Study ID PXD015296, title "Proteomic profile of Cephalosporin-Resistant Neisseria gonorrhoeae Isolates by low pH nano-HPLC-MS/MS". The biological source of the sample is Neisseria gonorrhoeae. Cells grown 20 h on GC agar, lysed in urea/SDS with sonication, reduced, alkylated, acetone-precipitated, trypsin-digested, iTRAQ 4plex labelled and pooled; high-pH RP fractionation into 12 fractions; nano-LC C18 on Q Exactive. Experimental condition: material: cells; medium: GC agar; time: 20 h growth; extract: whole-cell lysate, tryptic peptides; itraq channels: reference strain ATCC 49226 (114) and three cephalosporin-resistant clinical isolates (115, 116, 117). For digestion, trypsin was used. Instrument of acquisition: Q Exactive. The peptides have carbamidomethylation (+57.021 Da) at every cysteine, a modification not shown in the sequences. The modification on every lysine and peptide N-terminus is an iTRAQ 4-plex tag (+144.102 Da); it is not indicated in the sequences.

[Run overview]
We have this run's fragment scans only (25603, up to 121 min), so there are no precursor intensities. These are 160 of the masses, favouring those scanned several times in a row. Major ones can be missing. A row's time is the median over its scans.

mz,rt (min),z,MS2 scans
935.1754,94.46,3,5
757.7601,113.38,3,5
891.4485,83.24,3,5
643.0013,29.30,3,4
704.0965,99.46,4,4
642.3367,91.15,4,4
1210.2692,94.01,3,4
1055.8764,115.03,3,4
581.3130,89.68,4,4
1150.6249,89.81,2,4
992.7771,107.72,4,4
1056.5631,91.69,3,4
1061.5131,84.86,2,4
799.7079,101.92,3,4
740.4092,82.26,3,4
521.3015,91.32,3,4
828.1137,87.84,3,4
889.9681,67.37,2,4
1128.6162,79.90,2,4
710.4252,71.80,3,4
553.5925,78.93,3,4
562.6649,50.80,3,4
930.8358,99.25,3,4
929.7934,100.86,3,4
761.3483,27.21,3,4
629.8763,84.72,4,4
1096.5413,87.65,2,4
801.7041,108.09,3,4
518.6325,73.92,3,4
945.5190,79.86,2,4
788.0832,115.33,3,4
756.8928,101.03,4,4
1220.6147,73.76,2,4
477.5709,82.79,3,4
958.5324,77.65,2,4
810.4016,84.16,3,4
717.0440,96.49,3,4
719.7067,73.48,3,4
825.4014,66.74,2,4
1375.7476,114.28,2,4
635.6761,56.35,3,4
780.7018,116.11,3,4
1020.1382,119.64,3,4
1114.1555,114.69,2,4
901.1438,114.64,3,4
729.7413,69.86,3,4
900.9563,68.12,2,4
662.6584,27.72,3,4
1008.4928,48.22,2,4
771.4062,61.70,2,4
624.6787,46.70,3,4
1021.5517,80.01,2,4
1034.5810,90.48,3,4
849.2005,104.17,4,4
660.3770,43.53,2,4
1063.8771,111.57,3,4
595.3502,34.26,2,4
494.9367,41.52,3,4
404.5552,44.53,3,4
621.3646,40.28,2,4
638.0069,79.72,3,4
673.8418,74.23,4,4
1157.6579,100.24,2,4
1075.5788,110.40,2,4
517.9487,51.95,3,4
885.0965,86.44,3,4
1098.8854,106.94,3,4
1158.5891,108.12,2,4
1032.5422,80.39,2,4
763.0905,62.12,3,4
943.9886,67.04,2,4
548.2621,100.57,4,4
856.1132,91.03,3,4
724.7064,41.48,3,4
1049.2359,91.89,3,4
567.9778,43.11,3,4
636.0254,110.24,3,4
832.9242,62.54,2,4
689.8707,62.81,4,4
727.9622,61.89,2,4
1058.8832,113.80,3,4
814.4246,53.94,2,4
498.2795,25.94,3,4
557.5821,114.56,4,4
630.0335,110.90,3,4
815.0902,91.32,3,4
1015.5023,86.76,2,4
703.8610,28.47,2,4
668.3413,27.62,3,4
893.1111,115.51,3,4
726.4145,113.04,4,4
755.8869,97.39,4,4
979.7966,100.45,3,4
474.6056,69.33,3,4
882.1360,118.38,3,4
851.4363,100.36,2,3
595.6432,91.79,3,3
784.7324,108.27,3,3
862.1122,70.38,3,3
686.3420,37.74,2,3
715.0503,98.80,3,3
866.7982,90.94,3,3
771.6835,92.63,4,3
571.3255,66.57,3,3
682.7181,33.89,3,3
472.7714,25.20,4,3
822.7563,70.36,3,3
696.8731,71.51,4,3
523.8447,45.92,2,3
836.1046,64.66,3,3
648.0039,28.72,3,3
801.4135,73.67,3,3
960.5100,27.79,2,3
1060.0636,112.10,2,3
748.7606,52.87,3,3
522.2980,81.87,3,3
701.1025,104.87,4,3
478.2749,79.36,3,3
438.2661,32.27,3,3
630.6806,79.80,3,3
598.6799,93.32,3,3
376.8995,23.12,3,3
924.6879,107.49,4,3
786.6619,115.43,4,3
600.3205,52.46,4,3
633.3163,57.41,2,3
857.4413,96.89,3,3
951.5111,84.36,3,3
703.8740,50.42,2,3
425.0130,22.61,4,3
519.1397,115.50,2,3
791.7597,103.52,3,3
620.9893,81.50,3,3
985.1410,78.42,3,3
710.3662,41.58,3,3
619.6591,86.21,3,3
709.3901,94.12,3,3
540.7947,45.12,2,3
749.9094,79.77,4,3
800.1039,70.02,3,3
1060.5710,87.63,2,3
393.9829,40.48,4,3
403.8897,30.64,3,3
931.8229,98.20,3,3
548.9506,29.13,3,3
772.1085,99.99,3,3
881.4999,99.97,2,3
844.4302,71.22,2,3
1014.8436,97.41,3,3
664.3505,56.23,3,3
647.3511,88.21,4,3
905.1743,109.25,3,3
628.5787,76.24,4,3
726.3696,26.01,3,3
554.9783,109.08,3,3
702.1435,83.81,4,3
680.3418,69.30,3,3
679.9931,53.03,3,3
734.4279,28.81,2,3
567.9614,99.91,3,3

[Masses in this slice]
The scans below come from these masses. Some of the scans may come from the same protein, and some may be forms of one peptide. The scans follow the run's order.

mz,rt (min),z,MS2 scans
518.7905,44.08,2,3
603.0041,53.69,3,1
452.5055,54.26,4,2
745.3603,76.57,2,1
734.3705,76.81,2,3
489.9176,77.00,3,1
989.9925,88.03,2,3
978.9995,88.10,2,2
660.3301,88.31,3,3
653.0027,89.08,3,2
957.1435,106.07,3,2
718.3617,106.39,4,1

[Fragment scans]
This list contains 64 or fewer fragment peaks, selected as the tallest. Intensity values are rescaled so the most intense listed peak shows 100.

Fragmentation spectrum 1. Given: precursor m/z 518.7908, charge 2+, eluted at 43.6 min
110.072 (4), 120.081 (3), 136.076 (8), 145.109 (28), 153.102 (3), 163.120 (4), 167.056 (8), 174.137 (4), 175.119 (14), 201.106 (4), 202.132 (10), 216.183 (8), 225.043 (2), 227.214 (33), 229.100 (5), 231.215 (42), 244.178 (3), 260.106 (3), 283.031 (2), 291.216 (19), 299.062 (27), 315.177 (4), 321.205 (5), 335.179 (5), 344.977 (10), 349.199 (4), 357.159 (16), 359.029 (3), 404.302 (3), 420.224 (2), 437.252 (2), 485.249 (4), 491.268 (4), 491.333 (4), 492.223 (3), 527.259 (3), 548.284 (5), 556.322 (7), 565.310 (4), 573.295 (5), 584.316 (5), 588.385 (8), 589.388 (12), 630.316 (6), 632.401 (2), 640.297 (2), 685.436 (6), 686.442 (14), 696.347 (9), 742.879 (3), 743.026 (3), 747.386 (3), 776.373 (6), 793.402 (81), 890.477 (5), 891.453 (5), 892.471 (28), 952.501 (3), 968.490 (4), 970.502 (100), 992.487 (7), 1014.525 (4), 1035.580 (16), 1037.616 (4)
Assigned peaks: immonium Y (136.076); tag ion (145.109); y1 (175.119); a1 (216.183); b1 (244.178); int. PMQ (357.159); y3-NH3 (420.224); y3 (437.252); y4-NH3 (548.284); y4 (565.310); y5 (696.347); y6-NH3 (776.373); y6 (793.402)
Candidate sequences:
#1 VPMQYVR: secure, 99%
From: ClpXP protease specificity-enhancing factor (regG, A0A1D3F078)

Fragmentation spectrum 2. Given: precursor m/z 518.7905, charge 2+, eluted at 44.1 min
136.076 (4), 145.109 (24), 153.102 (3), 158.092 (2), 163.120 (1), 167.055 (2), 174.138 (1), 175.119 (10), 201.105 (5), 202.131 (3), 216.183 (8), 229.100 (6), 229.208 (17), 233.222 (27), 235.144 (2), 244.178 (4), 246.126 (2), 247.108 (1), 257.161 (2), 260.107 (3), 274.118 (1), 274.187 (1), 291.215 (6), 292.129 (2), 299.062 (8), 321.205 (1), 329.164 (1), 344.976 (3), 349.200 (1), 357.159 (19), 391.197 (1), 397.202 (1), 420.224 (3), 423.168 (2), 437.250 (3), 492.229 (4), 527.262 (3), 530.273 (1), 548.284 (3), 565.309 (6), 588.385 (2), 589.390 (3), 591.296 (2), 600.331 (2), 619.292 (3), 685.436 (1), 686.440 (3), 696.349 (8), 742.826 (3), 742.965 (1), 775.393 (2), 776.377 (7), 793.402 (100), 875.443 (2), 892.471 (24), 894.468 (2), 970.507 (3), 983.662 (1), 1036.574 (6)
Same precursor as scan 1. Recurring here: scan 1's b1, y1, y3, y4, y5 and y6.
Assigned peaks: immonium Y (136.076); tag ion (145.109); y1-NH3 (158.092); y1 (175.119); int. PM-CO (201.105); a1 (216.183); int. PM (229.100); b1 (244.178); y2-NH3 (257.161); int. MQ (260.107); y2 (274.187); int. QY (292.129); int. PMQ (357.159); int. QYV (391.197); y6 2+ (397.202); y3-NH3 (420.224); int. MQY (423.168); y3 (437.250); y4-NH3 (548.284); y4 (565.309); b4 (600.331); int. PMQYV (619.292); y5 (696.349); y6-NH3 (776.377); y6 (793.402); parent (1036.574)
Candidate sequences:
#1 VPMQYVR: secure, 99%
From: ClpXP protease specificity-enhancing factor (regG, A0A1D3F078)

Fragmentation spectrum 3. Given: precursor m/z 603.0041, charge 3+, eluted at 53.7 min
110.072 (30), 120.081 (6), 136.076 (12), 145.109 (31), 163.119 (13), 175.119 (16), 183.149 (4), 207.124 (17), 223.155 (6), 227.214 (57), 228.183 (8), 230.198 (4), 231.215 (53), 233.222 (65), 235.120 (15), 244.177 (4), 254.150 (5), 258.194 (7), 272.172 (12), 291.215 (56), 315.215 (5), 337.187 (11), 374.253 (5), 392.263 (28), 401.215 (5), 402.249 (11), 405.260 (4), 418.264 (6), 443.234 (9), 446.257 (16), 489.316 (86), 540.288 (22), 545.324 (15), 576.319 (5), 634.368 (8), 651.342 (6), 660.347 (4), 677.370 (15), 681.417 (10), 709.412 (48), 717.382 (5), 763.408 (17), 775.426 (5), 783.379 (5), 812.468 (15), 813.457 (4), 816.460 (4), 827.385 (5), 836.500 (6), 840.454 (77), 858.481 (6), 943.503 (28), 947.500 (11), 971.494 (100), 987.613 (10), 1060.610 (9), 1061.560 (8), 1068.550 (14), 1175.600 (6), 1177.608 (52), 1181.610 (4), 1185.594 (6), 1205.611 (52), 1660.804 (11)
Assigned peaks: immonium H (110.072); immonium Y (136.076); tag ion (145.109); int. PH-CO (207.124); int. PH (235.120); y1 (291.215); y2-H2O (374.253); y2 (392.263); int. KE (402.249); y3 (489.316); b8-NH3 2+ (651.342); a3 (681.417); b3 (709.412); b4 (840.454); a5 (943.503); b5 (971.494); b6 (1068.550); a7 (1177.608); b7 (1205.611)
Candidate sequences:
#1 YKEMMPHIPTK: secure, 99%
From: Lipoyl synthase (lipA, Q5F8I0)
Another precursor seems to contribute: IYVNEIHITGNNK (3+), giving y2 (405.260); y4 (576.319); b4 (634.368); y5 (677.370); b5 (763.408)

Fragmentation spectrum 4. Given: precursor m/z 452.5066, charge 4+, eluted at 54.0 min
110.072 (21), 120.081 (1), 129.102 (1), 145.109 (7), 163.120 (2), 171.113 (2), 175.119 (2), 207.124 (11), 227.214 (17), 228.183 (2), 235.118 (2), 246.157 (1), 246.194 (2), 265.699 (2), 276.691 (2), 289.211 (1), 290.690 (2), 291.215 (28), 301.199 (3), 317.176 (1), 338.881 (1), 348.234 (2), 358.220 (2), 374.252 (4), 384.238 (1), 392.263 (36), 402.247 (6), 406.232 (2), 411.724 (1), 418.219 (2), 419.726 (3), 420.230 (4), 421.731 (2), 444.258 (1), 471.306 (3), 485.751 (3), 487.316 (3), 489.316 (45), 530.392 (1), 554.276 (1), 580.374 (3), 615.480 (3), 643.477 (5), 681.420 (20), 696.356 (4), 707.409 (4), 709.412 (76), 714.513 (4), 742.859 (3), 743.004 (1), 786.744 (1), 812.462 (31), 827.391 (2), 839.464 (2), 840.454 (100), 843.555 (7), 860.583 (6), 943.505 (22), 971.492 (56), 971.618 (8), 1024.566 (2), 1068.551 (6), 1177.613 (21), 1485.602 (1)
The same neutral mass as scan 3, at another charge and at about the same time. The peaks in common include scan 3's b3, b4, b5, b6, y1, y2 and y3.
Assigned peaks: immonium H (110.072); tag ion (145.109); int. PH-CO (207.124); int. PH (235.118); b2 2+ (290.690); y1 (291.215); y2-H2O (374.252); int. KE-H2O (384.238); y2 (392.263); int. KE (402.247); b4-H2O 2+ (411.724); y3-H2O (471.306); y3 (489.316); b2 (580.374); a3 (681.420); b3 (709.412); a4 (812.462); b4 (840.454); a5 (943.505); b5 (971.492); b6 (1068.551)
Candidate sequences:
#1 YKEMMPHIPTK: secure, 99%
From: Lipoyl synthase (lipA, Q5F8I0)

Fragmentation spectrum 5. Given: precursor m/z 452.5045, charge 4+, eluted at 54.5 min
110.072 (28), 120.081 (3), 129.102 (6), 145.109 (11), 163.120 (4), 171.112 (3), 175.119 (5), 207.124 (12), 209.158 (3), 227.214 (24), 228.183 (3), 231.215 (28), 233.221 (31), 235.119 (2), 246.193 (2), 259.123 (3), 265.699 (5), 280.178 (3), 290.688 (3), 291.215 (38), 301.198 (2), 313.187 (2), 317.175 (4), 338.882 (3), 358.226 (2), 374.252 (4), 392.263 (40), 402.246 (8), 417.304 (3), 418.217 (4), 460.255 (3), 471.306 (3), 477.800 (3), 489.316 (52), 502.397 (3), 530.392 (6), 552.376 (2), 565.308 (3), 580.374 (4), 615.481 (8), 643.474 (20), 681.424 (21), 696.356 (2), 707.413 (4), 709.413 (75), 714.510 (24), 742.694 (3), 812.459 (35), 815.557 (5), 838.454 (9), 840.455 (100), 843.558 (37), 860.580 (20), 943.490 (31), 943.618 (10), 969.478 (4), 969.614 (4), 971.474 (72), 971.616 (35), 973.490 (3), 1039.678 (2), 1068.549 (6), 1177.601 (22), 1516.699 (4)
The same neutral mass as scan 3, in a different charge state. Shared peaks include that scan's b3, b4, b6, y1, y2 and y3.
Assigned peaks: immonium H (110.072); tag ion (145.109); int. PH-CO (207.124); int. PH (235.119); a1 (280.178); b2 2+ (290.688); y1 (291.215); y2-H2O (374.252); y2 (392.263); int. KE (402.246); y3-H2O (471.306); y3 (489.316); a2 (552.376); b2 (580.374); a3 (681.424); b3 (709.413); a4 (812.459); b4 (840.455); b6 (1068.549)
Candidate sequences:
#1 YKEMMPHIPTK: secure, 99%
From: Lipoyl synthase (lipA, Q5F8I0)

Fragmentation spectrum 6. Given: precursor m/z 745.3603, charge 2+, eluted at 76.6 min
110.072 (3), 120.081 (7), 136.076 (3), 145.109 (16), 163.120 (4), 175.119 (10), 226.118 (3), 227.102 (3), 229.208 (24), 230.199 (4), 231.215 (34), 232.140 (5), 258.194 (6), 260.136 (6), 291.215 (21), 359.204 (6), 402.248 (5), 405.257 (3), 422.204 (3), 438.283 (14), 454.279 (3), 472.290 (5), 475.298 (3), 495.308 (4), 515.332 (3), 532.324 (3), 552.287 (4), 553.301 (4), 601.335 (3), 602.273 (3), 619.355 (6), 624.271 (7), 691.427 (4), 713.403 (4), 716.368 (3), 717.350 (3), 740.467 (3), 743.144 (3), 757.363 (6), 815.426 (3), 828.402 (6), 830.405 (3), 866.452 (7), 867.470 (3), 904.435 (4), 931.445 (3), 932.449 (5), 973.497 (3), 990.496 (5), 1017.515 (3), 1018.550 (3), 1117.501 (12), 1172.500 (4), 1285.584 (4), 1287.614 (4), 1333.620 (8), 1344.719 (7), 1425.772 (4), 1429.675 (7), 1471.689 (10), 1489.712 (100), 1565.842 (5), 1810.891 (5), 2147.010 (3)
Assigned peaks: nothing assigned
Candidate sequences: unknown

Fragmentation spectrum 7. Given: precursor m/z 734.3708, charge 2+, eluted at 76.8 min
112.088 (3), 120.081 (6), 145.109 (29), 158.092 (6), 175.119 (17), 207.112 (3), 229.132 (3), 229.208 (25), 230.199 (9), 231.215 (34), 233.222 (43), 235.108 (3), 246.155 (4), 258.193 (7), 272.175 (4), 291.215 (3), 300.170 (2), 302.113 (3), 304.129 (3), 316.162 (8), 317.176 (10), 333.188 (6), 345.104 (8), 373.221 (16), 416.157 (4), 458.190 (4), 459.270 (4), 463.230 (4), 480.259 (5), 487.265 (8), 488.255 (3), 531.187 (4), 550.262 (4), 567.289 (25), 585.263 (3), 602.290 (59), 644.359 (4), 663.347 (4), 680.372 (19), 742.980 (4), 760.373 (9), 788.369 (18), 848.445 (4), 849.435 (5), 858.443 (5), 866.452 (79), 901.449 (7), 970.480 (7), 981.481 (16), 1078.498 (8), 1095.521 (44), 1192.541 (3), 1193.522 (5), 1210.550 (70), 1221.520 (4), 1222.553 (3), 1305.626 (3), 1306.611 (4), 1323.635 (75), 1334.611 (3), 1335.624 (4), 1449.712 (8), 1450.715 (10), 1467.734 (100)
Assigned peaks: immonium R-NH3 (112.088); immonium F (120.081); tag ion (145.109); y1-NH3 (158.092); y1 (175.119); int. SF-CO (207.112); y2-NH3 (229.132); a1 (230.199); int. SF (235.108); y2 (246.155); b1 (258.193); int. WI-CO (272.175); int. WI (300.170); int. DW (302.113); y3-NH3 (316.162); y3 (333.188); int. DND (345.104); b2 (373.221); int. NDW (416.157); a3 (459.270); y4-NH3 (463.230); y4 (480.259); b3 (487.265); int. DNDW (531.187); y5-NH3 (550.262); y5 (567.289); b4-NH3 (585.263); b4 (602.290); y6-NH3 (663.347); y6 (680.372); a5 (760.373); b5 (788.369); y7-H2O (848.445); y7 (866.452); b6 (901.449); b7-H2O (970.480); y8 (981.481); y9-NH3 (1078.498); y9 (1095.521); y10-H2O (1192.541); y10-NH3 (1193.522); y10 (1210.550); parent (1467.734)
Candidate sequences:
#1 IDNDWISFSAR: secure, 99%
From: ClpXP protease specificity-enhancing factor (regG, A0A1D3F078)

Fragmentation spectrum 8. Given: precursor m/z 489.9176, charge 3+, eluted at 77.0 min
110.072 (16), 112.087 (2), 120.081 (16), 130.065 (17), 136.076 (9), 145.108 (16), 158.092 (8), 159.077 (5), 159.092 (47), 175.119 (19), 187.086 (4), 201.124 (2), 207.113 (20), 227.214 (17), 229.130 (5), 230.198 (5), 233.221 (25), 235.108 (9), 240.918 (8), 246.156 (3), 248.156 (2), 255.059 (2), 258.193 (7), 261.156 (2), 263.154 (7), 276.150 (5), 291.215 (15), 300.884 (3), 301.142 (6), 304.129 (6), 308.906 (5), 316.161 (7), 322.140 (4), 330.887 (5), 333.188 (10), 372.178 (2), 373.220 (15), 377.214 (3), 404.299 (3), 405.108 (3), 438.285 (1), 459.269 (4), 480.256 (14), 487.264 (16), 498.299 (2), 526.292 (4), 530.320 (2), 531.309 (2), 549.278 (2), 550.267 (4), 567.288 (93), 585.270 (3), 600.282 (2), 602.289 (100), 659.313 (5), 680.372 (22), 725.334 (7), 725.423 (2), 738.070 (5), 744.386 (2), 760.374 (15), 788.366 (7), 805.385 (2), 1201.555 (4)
The same neutral mass as scan 7, in a different charge state and at about the same time. Recurring here: scan 7's b4, b5, y1, y2, y3, y4, y5 and y6.
Assigned peaks: immonium R-NH3 (112.087); immonium F (120.081); tag ion (145.108); y1-NH3 (158.092); int. SA (159.077); immonium W (159.092); y1 (175.119); int. IS (201.124); int. SF-CO (207.113); y2-NH3 (229.130); a1 (230.198); int. SF (235.108); y2 (246.156); b1 (258.193); int. SFS-H2O (304.129); y3-NH3 (316.161); int. SFS (322.140); y3 (333.188); b2 (373.220); a3 (459.269); y4 (480.256); b3 (487.264); y5-H2O (549.278); y5-NH3 (550.267); y5 (567.288); b4 (602.289); y6 (680.372); a5 (760.374); b5 (788.366)
Candidate sequences:
#1 IDNDWISFSAR: secure, 99%
From: ClpXP protease specificity-enhancing factor (regG, A0A1D3F078)

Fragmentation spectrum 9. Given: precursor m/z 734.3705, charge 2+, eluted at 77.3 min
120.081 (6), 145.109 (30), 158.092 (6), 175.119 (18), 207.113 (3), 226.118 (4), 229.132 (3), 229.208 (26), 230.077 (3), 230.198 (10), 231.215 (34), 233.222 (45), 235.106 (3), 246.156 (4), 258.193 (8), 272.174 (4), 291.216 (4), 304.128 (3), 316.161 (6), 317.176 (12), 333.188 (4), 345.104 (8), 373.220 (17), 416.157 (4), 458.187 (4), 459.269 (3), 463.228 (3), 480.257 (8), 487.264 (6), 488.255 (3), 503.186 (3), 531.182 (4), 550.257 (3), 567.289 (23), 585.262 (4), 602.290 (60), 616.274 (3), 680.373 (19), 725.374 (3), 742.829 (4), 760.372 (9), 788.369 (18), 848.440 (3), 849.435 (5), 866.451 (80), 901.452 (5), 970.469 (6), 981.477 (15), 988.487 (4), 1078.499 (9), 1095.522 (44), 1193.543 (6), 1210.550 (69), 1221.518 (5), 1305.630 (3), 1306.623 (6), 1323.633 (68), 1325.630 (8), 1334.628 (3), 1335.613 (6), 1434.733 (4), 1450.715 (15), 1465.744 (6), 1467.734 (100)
Same precursor as scan 7. The peaks in common include that scan's y3, y4, y5, y6, y7, y8, y9 and y10.
Assigned peaks: immonium F (120.081); tag ion (145.109); y1-NH3 (158.092); y1 (175.119); int. SF-CO (207.113); y2-NH3 (229.132); int. DN (230.077); a1 (230.198); int. SF (235.106); y2 (246.156); b1 (258.193); y3-NH3 (316.161); y3 (333.188); int. DND (345.104); b2 (373.220); int. NDW (416.157); a3 (459.269); y4-NH3 (463.228); y4 (480.257); b3 (487.264); int. DNDW (531.182); y5-NH3 (550.257); y5 (567.289); b4-NH3 (585.262); b4 (602.290); y6 (680.373); a5 (760.372); b5 (788.369); y7-H2O (848.440); y7 (866.451); b6 (901.452); b7-H2O (970.469); y8 (981.477); b7 (988.487); y9-NH3 (1078.499); y9 (1095.522); y10 (1210.550); parent (1467.734)
Candidate sequences:
#1 IDNDWISFSAR: secure, 99%
From: ClpXP protease specificity-enhancing factor (regG, A0A1D3F078)

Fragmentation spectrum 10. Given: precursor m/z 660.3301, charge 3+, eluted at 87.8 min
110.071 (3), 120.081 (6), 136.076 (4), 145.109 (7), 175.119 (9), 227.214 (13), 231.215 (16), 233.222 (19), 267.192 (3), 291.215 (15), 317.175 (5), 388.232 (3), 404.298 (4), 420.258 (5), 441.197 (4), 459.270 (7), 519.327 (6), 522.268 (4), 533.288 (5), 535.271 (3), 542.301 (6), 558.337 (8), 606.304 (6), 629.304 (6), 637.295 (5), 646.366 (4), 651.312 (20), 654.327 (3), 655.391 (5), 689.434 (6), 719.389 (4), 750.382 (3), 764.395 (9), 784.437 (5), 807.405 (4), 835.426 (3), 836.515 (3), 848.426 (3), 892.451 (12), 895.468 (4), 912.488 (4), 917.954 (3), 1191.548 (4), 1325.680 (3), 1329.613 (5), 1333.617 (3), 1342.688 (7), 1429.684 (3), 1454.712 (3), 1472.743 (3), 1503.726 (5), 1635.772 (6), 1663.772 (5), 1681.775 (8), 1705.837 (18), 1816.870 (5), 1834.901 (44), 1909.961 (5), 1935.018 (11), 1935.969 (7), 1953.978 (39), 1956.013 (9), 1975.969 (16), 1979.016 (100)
Assigned peaks: nothing assigned
Candidate sequences: unassigned

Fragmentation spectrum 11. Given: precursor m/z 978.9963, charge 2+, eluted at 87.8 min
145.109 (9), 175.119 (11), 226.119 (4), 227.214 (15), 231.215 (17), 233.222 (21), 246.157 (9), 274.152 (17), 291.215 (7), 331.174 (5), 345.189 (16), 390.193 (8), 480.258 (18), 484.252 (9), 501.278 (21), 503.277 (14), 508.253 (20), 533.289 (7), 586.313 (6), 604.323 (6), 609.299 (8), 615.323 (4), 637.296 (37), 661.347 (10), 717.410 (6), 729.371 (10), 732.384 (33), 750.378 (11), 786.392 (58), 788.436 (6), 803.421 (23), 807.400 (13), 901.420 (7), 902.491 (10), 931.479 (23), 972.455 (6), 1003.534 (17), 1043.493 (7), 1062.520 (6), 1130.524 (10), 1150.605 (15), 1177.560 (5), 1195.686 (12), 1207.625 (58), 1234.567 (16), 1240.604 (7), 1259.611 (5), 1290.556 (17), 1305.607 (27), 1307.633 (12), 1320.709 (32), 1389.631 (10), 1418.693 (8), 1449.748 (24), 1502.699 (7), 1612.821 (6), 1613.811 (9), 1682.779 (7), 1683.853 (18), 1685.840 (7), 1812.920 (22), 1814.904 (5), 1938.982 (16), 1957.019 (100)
Assigned peaks: tag ion (145.109); y1 (175.119); a1 (246.157); b1 (274.152); b2 (345.189); a3 (480.258); b3 (508.253); y5 (533.289); y12 2+ (604.323); a4 (609.299); b4 (637.296); y7 (717.410); b5 (750.378); b6 (807.400); y9 (902.491); y10 (1003.534); y11 (1150.605); y12 (1207.625); b10 (1240.604); y13 (1320.709); y14 (1449.748); y15 (1612.821); y15 13C (1613.811); y16 (1683.853)
Candidate sequences:
#1 EAYELGFTNAAIGAMVR: probable, 90%
From: Lipoyl synthase (lipA, Q5F8I0)

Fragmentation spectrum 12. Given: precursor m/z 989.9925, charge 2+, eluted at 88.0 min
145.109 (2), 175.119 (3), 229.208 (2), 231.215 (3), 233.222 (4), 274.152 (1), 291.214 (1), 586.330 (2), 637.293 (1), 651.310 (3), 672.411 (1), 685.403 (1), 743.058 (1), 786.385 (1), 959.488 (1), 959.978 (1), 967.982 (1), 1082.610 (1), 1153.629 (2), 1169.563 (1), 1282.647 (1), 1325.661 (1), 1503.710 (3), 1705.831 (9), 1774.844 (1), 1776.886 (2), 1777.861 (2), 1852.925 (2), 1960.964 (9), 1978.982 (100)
Assigned peaks: nothing assigned
Candidate sequences: unknown

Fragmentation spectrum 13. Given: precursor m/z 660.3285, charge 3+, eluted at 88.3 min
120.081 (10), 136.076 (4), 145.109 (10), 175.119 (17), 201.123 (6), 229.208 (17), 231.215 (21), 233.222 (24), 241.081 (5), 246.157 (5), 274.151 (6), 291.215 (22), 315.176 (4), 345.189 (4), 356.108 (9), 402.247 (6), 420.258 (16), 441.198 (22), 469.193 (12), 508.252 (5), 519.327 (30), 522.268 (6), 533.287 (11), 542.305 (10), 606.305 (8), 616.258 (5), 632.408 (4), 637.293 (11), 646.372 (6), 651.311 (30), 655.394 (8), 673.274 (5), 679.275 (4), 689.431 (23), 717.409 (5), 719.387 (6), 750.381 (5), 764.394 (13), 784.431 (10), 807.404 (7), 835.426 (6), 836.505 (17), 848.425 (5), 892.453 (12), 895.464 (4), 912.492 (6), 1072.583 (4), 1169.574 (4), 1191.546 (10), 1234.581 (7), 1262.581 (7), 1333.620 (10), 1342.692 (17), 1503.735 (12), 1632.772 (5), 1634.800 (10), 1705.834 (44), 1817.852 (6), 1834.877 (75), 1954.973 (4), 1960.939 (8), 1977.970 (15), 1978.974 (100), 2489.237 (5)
Assigned peaks: nothing assigned
Candidate sequences: unidentified

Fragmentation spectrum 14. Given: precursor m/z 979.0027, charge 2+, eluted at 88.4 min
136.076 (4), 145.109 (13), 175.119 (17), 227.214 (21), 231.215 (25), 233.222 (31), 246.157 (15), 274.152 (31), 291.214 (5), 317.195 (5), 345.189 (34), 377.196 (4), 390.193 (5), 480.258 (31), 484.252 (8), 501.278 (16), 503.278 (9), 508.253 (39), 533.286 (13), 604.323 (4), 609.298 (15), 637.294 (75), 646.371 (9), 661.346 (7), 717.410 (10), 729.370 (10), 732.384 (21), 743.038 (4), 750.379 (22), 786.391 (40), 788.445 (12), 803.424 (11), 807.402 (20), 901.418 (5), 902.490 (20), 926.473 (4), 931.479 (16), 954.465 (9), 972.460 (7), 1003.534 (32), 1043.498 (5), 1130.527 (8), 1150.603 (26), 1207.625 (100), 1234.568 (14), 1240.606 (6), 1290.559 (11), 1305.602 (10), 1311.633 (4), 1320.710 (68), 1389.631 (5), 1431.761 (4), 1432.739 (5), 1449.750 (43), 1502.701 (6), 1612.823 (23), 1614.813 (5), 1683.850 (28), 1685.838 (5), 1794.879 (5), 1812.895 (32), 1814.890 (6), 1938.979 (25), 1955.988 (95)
The same precursor as scan 11. The peaks in common include that scan's y9, y10, y11, y12, y12 2+, y13, y14 and y15.
Assigned peaks: immonium Y (136.076); tag ion (145.109); y1 (175.119); a1 (246.157); b1 (274.152); a2 (317.195); b2 (345.189); a3 (480.258); b3 (508.253); y5 (533.286); y12 2+ (604.323); a4 (609.298); b4 (637.294); y6 (646.371); y7 (717.410); b5 (750.379); y8 (788.445); b6 (807.402); y9 (902.490); a7 (926.473); b7 (954.465); y10 (1003.534); y11 (1150.603); y12 (1207.625); b10 (1240.606); b11 (1311.633); y13 (1320.710); y14-NH3 (1432.739); y14 (1449.750); y15 (1612.823)
Candidate sequences:
#1 EAYELGFTNAAIGAMVR: secure, 99%
From: Lipoyl synthase (lipA, Q5F8I0)

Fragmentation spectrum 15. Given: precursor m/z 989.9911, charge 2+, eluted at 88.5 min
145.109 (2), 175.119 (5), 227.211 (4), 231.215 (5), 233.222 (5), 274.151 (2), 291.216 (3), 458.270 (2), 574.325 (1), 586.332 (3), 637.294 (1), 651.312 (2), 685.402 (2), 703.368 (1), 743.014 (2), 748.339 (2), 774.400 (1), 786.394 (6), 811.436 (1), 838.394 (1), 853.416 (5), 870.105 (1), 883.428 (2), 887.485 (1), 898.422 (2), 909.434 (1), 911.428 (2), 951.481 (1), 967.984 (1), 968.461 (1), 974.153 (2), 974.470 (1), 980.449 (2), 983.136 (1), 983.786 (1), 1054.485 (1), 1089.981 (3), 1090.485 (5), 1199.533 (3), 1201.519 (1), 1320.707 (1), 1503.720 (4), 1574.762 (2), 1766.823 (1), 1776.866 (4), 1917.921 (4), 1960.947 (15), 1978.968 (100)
Assigned peaks: tag ion (145.109); y1 (175.119); b1 (274.151); y16 2+ (853.416); y13 (1320.707); b13 (1503.720); b14 (1574.762); parent (1978.968)
Candidate sequences:
#1 EAYELGFTNAAIGAMVR and a sodium ion in place of a proton (+21.982 Da), position not fixed by the fragments: uncertain, 40%
#2 something unlisted: uncertain, 60%
From: Lipoyl synthase (lipA, Q5F8I0), if the peptide is right

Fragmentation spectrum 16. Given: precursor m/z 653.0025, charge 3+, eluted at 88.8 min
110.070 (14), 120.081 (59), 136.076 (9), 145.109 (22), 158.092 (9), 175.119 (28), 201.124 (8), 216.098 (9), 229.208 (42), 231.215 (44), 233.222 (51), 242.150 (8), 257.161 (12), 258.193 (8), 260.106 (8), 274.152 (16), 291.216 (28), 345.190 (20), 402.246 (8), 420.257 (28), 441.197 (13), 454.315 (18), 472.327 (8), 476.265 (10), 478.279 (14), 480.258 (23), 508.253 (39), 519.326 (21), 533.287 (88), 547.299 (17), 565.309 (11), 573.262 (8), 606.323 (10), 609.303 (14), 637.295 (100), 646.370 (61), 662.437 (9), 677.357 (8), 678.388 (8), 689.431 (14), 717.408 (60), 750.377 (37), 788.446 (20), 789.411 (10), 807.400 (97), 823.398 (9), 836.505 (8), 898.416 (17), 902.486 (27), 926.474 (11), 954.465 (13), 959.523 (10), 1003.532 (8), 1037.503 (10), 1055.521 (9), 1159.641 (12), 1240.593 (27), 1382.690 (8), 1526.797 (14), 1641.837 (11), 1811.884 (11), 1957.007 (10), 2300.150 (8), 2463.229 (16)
Same neutral mass as scan 14, at another charge and at about the same time. The peaks in common include that scan's b10, y1, y5, y6, y7, y8, y9 and y10.
Assigned peaks: immonium F (120.081); immonium Y (136.076); tag ion (145.109); y1-NH3 (158.092); y1 (175.119); int. TN (216.098); int. AIG (242.150); y2-NH3 (257.161); int. GAM (260.106); b1 (274.152); b2 (345.190); y4 (476.265); a3 (480.258); b3 (508.253); y5 (533.287); a4 (609.303); b4 (637.295); y6 (646.370); y7 (717.408); b5 (750.377); y8 (788.446); b6 (807.400); y9 (902.486); a7 (926.474); b7 (954.465); y10 (1003.532); b8-H2O (1037.503); b8 (1055.521); b10 (1240.593); parent (1957.007)
Candidate sequences:
#1 EAYELGFTNAAIGAMVR: secure, 99%
From: Lipoyl synthase (lipA, Q5F8I0)

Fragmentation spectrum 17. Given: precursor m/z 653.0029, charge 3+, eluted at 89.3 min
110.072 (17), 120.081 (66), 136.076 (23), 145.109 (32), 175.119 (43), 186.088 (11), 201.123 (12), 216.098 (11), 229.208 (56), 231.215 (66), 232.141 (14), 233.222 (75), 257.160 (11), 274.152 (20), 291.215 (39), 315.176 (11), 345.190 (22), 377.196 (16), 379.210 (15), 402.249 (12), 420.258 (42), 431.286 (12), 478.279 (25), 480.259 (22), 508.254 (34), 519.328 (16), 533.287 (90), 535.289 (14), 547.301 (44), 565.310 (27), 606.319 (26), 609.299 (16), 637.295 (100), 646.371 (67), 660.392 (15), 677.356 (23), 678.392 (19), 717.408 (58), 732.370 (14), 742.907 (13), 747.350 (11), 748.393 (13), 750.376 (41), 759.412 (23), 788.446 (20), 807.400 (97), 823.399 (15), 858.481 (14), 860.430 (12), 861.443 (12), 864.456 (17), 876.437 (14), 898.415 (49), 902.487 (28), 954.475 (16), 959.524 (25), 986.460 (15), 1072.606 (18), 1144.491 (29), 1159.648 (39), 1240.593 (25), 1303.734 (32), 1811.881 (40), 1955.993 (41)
The same precursor as scan 16. Shared peaks include that scan's b7, b10, y1, y5, y6, y7, y8 and y9.
Assigned peaks: immonium F (120.081); immonium Y (136.076); tag ion (145.109); y1 (175.119); int. NA (186.088); int. TN (216.098); y2-NH3 (257.160); b1 (274.152); y6-NH3 2+ (315.176); b2 (345.190); a3 (480.259); b3 (508.254); y5 (533.287); a4 (609.299); b4 (637.295); y6 (646.371); y7 (717.408); b5-H2O (732.370); b5 (750.376); y8 (788.446); b6 (807.400); y9 (902.487); b7 (954.475); b10 (1240.593)
Candidate sequences:
#1 EAYELGFTNAAIGAMVR: secure, 99%
From: Lipoyl synthase (lipA, Q5F8I0)

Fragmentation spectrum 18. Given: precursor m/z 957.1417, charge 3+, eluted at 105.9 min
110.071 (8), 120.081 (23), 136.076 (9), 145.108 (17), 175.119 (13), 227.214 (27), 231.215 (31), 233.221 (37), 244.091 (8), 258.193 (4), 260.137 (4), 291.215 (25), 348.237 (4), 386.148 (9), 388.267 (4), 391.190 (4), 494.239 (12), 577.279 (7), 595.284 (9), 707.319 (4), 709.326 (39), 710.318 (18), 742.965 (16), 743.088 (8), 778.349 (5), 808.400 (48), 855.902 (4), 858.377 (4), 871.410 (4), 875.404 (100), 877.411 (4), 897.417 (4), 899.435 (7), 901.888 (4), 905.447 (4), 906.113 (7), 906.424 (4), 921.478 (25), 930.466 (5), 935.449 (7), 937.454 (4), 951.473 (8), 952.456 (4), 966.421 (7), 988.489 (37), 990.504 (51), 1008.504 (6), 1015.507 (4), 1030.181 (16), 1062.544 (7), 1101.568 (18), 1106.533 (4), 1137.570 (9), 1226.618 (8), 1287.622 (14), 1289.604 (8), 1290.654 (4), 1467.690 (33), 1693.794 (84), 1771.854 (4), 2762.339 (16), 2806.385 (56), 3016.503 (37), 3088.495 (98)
Assigned peaks: immonium F (120.081); immonium Y (136.076); tag ion (145.108); y1 (175.119); int. NE (244.091); b1 (260.137); int. PCQ (386.148); y3 (391.190); b3 (494.239); b4-H2O (577.279); b4 (595.284); b5 (709.326); y6 (778.349); b6 (808.400); y7-NH3 (858.377); y7 (875.404); b7 (921.478); parent-NH3 3+ (951.473); y8 (988.489); b8-H2O (990.504); b8 (1008.504); y9 (1101.568); b9-H2O (1137.570); b10 (1226.618); y11 (1287.622)
Candidate sequences:
#1 DYATNVLSFALNEGEILPCQVSER: secure, 99%
From: Endoribonuclease YbeY (ybeY, Q5FA84)

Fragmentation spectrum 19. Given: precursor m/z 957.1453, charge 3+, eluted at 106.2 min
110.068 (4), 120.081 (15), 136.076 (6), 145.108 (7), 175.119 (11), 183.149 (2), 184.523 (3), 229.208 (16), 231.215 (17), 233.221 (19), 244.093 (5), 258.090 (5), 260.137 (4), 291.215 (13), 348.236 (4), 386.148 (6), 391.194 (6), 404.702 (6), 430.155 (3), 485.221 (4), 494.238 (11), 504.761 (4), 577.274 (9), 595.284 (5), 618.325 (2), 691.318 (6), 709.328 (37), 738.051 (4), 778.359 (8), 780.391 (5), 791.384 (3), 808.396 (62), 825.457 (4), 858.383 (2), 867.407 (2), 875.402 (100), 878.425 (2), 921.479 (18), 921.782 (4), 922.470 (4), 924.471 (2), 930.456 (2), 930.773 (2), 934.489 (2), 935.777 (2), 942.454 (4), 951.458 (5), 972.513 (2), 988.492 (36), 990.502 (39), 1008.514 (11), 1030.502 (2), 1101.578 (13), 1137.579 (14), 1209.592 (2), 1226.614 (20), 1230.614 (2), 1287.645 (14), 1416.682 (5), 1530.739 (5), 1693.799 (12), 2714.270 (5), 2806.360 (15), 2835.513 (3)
The same precursor as scan 18 and at about the same time. Recurring here: that scan's b10, y1, y3, y6, y7, y8, y9 and y11.
Assigned peaks: immonium F (120.081); immonium Y (136.076); tag ion (145.108); y1 (175.119); int. NE (244.093); int. PC (258.090); b1 (260.137); int. PCQ (386.148); y3 (391.194); int. NEGE (430.155); int. PCQV (485.221); b3 (494.238); b4-H2O (577.274); b4 (595.284); y5 (618.325); b5-H2O (691.318); b5 (709.328); y6 (778.359); b6 (808.396); y7-NH3 (858.383); y7 (875.402); b7 (921.479); parent-NH3 3+ (951.458); y8 (988.492); b8-H2O (990.502); b8 (1008.514); y9 (1101.578); b9-H2O (1137.579); b10-NH3 (1209.592); b10 (1226.614); y10 (1230.614); y11 (1287.645); y12 (1416.682); y13 (1530.739)
Candidate sequences:
#1 DYATNVLSFALNEGEILPCQVSER: secure, 99%
From: Endoribonuclease YbeY (ybeY, Q5FA84)

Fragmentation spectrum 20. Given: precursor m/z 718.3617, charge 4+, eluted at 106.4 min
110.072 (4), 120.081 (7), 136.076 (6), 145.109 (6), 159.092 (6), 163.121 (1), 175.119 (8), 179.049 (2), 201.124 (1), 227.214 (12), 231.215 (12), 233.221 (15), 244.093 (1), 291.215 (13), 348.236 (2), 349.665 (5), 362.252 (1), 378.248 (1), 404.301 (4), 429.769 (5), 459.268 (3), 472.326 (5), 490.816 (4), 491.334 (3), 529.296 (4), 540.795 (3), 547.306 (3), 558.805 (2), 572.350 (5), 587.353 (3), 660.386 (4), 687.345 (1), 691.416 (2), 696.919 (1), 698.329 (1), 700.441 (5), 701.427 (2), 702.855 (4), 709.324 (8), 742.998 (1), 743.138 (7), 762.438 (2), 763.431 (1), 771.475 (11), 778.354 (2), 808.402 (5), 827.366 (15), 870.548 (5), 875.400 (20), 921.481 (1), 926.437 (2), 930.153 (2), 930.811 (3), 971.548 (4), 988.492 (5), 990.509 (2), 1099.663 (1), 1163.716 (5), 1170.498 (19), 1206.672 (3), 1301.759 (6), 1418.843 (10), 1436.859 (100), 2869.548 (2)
Assigned peaks: immonium F (120.081); immonium Y (136.076); tag ion (145.109); y1 (175.119); b5 (709.324); y6 (778.354); b6 (808.402); y7 (875.400); b7 (921.481); y8 (988.492); b8-H2O (990.509)
Candidate sequences:
#1 DYATNVLSFALNEGEILPCQVSER as its M+1 isotope: probable, 90%
From: Endoribonuclease YbeY (ybeY, Q5FA84)

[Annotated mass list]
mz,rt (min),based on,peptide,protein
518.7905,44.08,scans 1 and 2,VPMQYVR,regG
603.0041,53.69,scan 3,YKEMMPHIPTK,lipA
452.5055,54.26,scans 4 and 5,YKEMMPHIPTK,lipA
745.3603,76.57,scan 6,unlabelled,-
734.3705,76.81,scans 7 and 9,IDNDWISFSAR,regG
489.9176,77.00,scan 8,IDNDWISFSAR,regG
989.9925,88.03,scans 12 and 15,"EAYELGFTNAAIGAMVR plus a sodium ion in place of a proton (+21.982 Da), site not determined (only a guess)","lipA, if the peptide is right"
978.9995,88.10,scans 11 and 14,EAYELGFTNAAIGAMVR,lipA
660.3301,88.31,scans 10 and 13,unlabelled,-
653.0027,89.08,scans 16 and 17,EAYELGFTNAAIGAMVR,lipA
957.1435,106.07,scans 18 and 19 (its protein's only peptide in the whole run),DYATNVLSFALNEGEILPCQVSER,ybeY (rests on one peptide)
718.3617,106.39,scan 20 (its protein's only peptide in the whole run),DYATNVLSFALNEGEILPCQVSER as its M+1 isotope,ybeY (rests on one peptide)

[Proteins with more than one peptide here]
- Scans 1, 2, 7, 8 and 9: 2 peptides of ClpXP protease specificity-enhancing factor (regG, A0A1D3F078). These scans cover residues 36-42 and 60-70 of its 130 residues.
- Scans 3, 4, 5, 11, 14, 16 and 17: 2 peptides of Lipoyl synthase (lipA, Q5F8I0). These scans cover residues 219-229 and 288-304 of its 327 residues. Scan 15 may belong here too.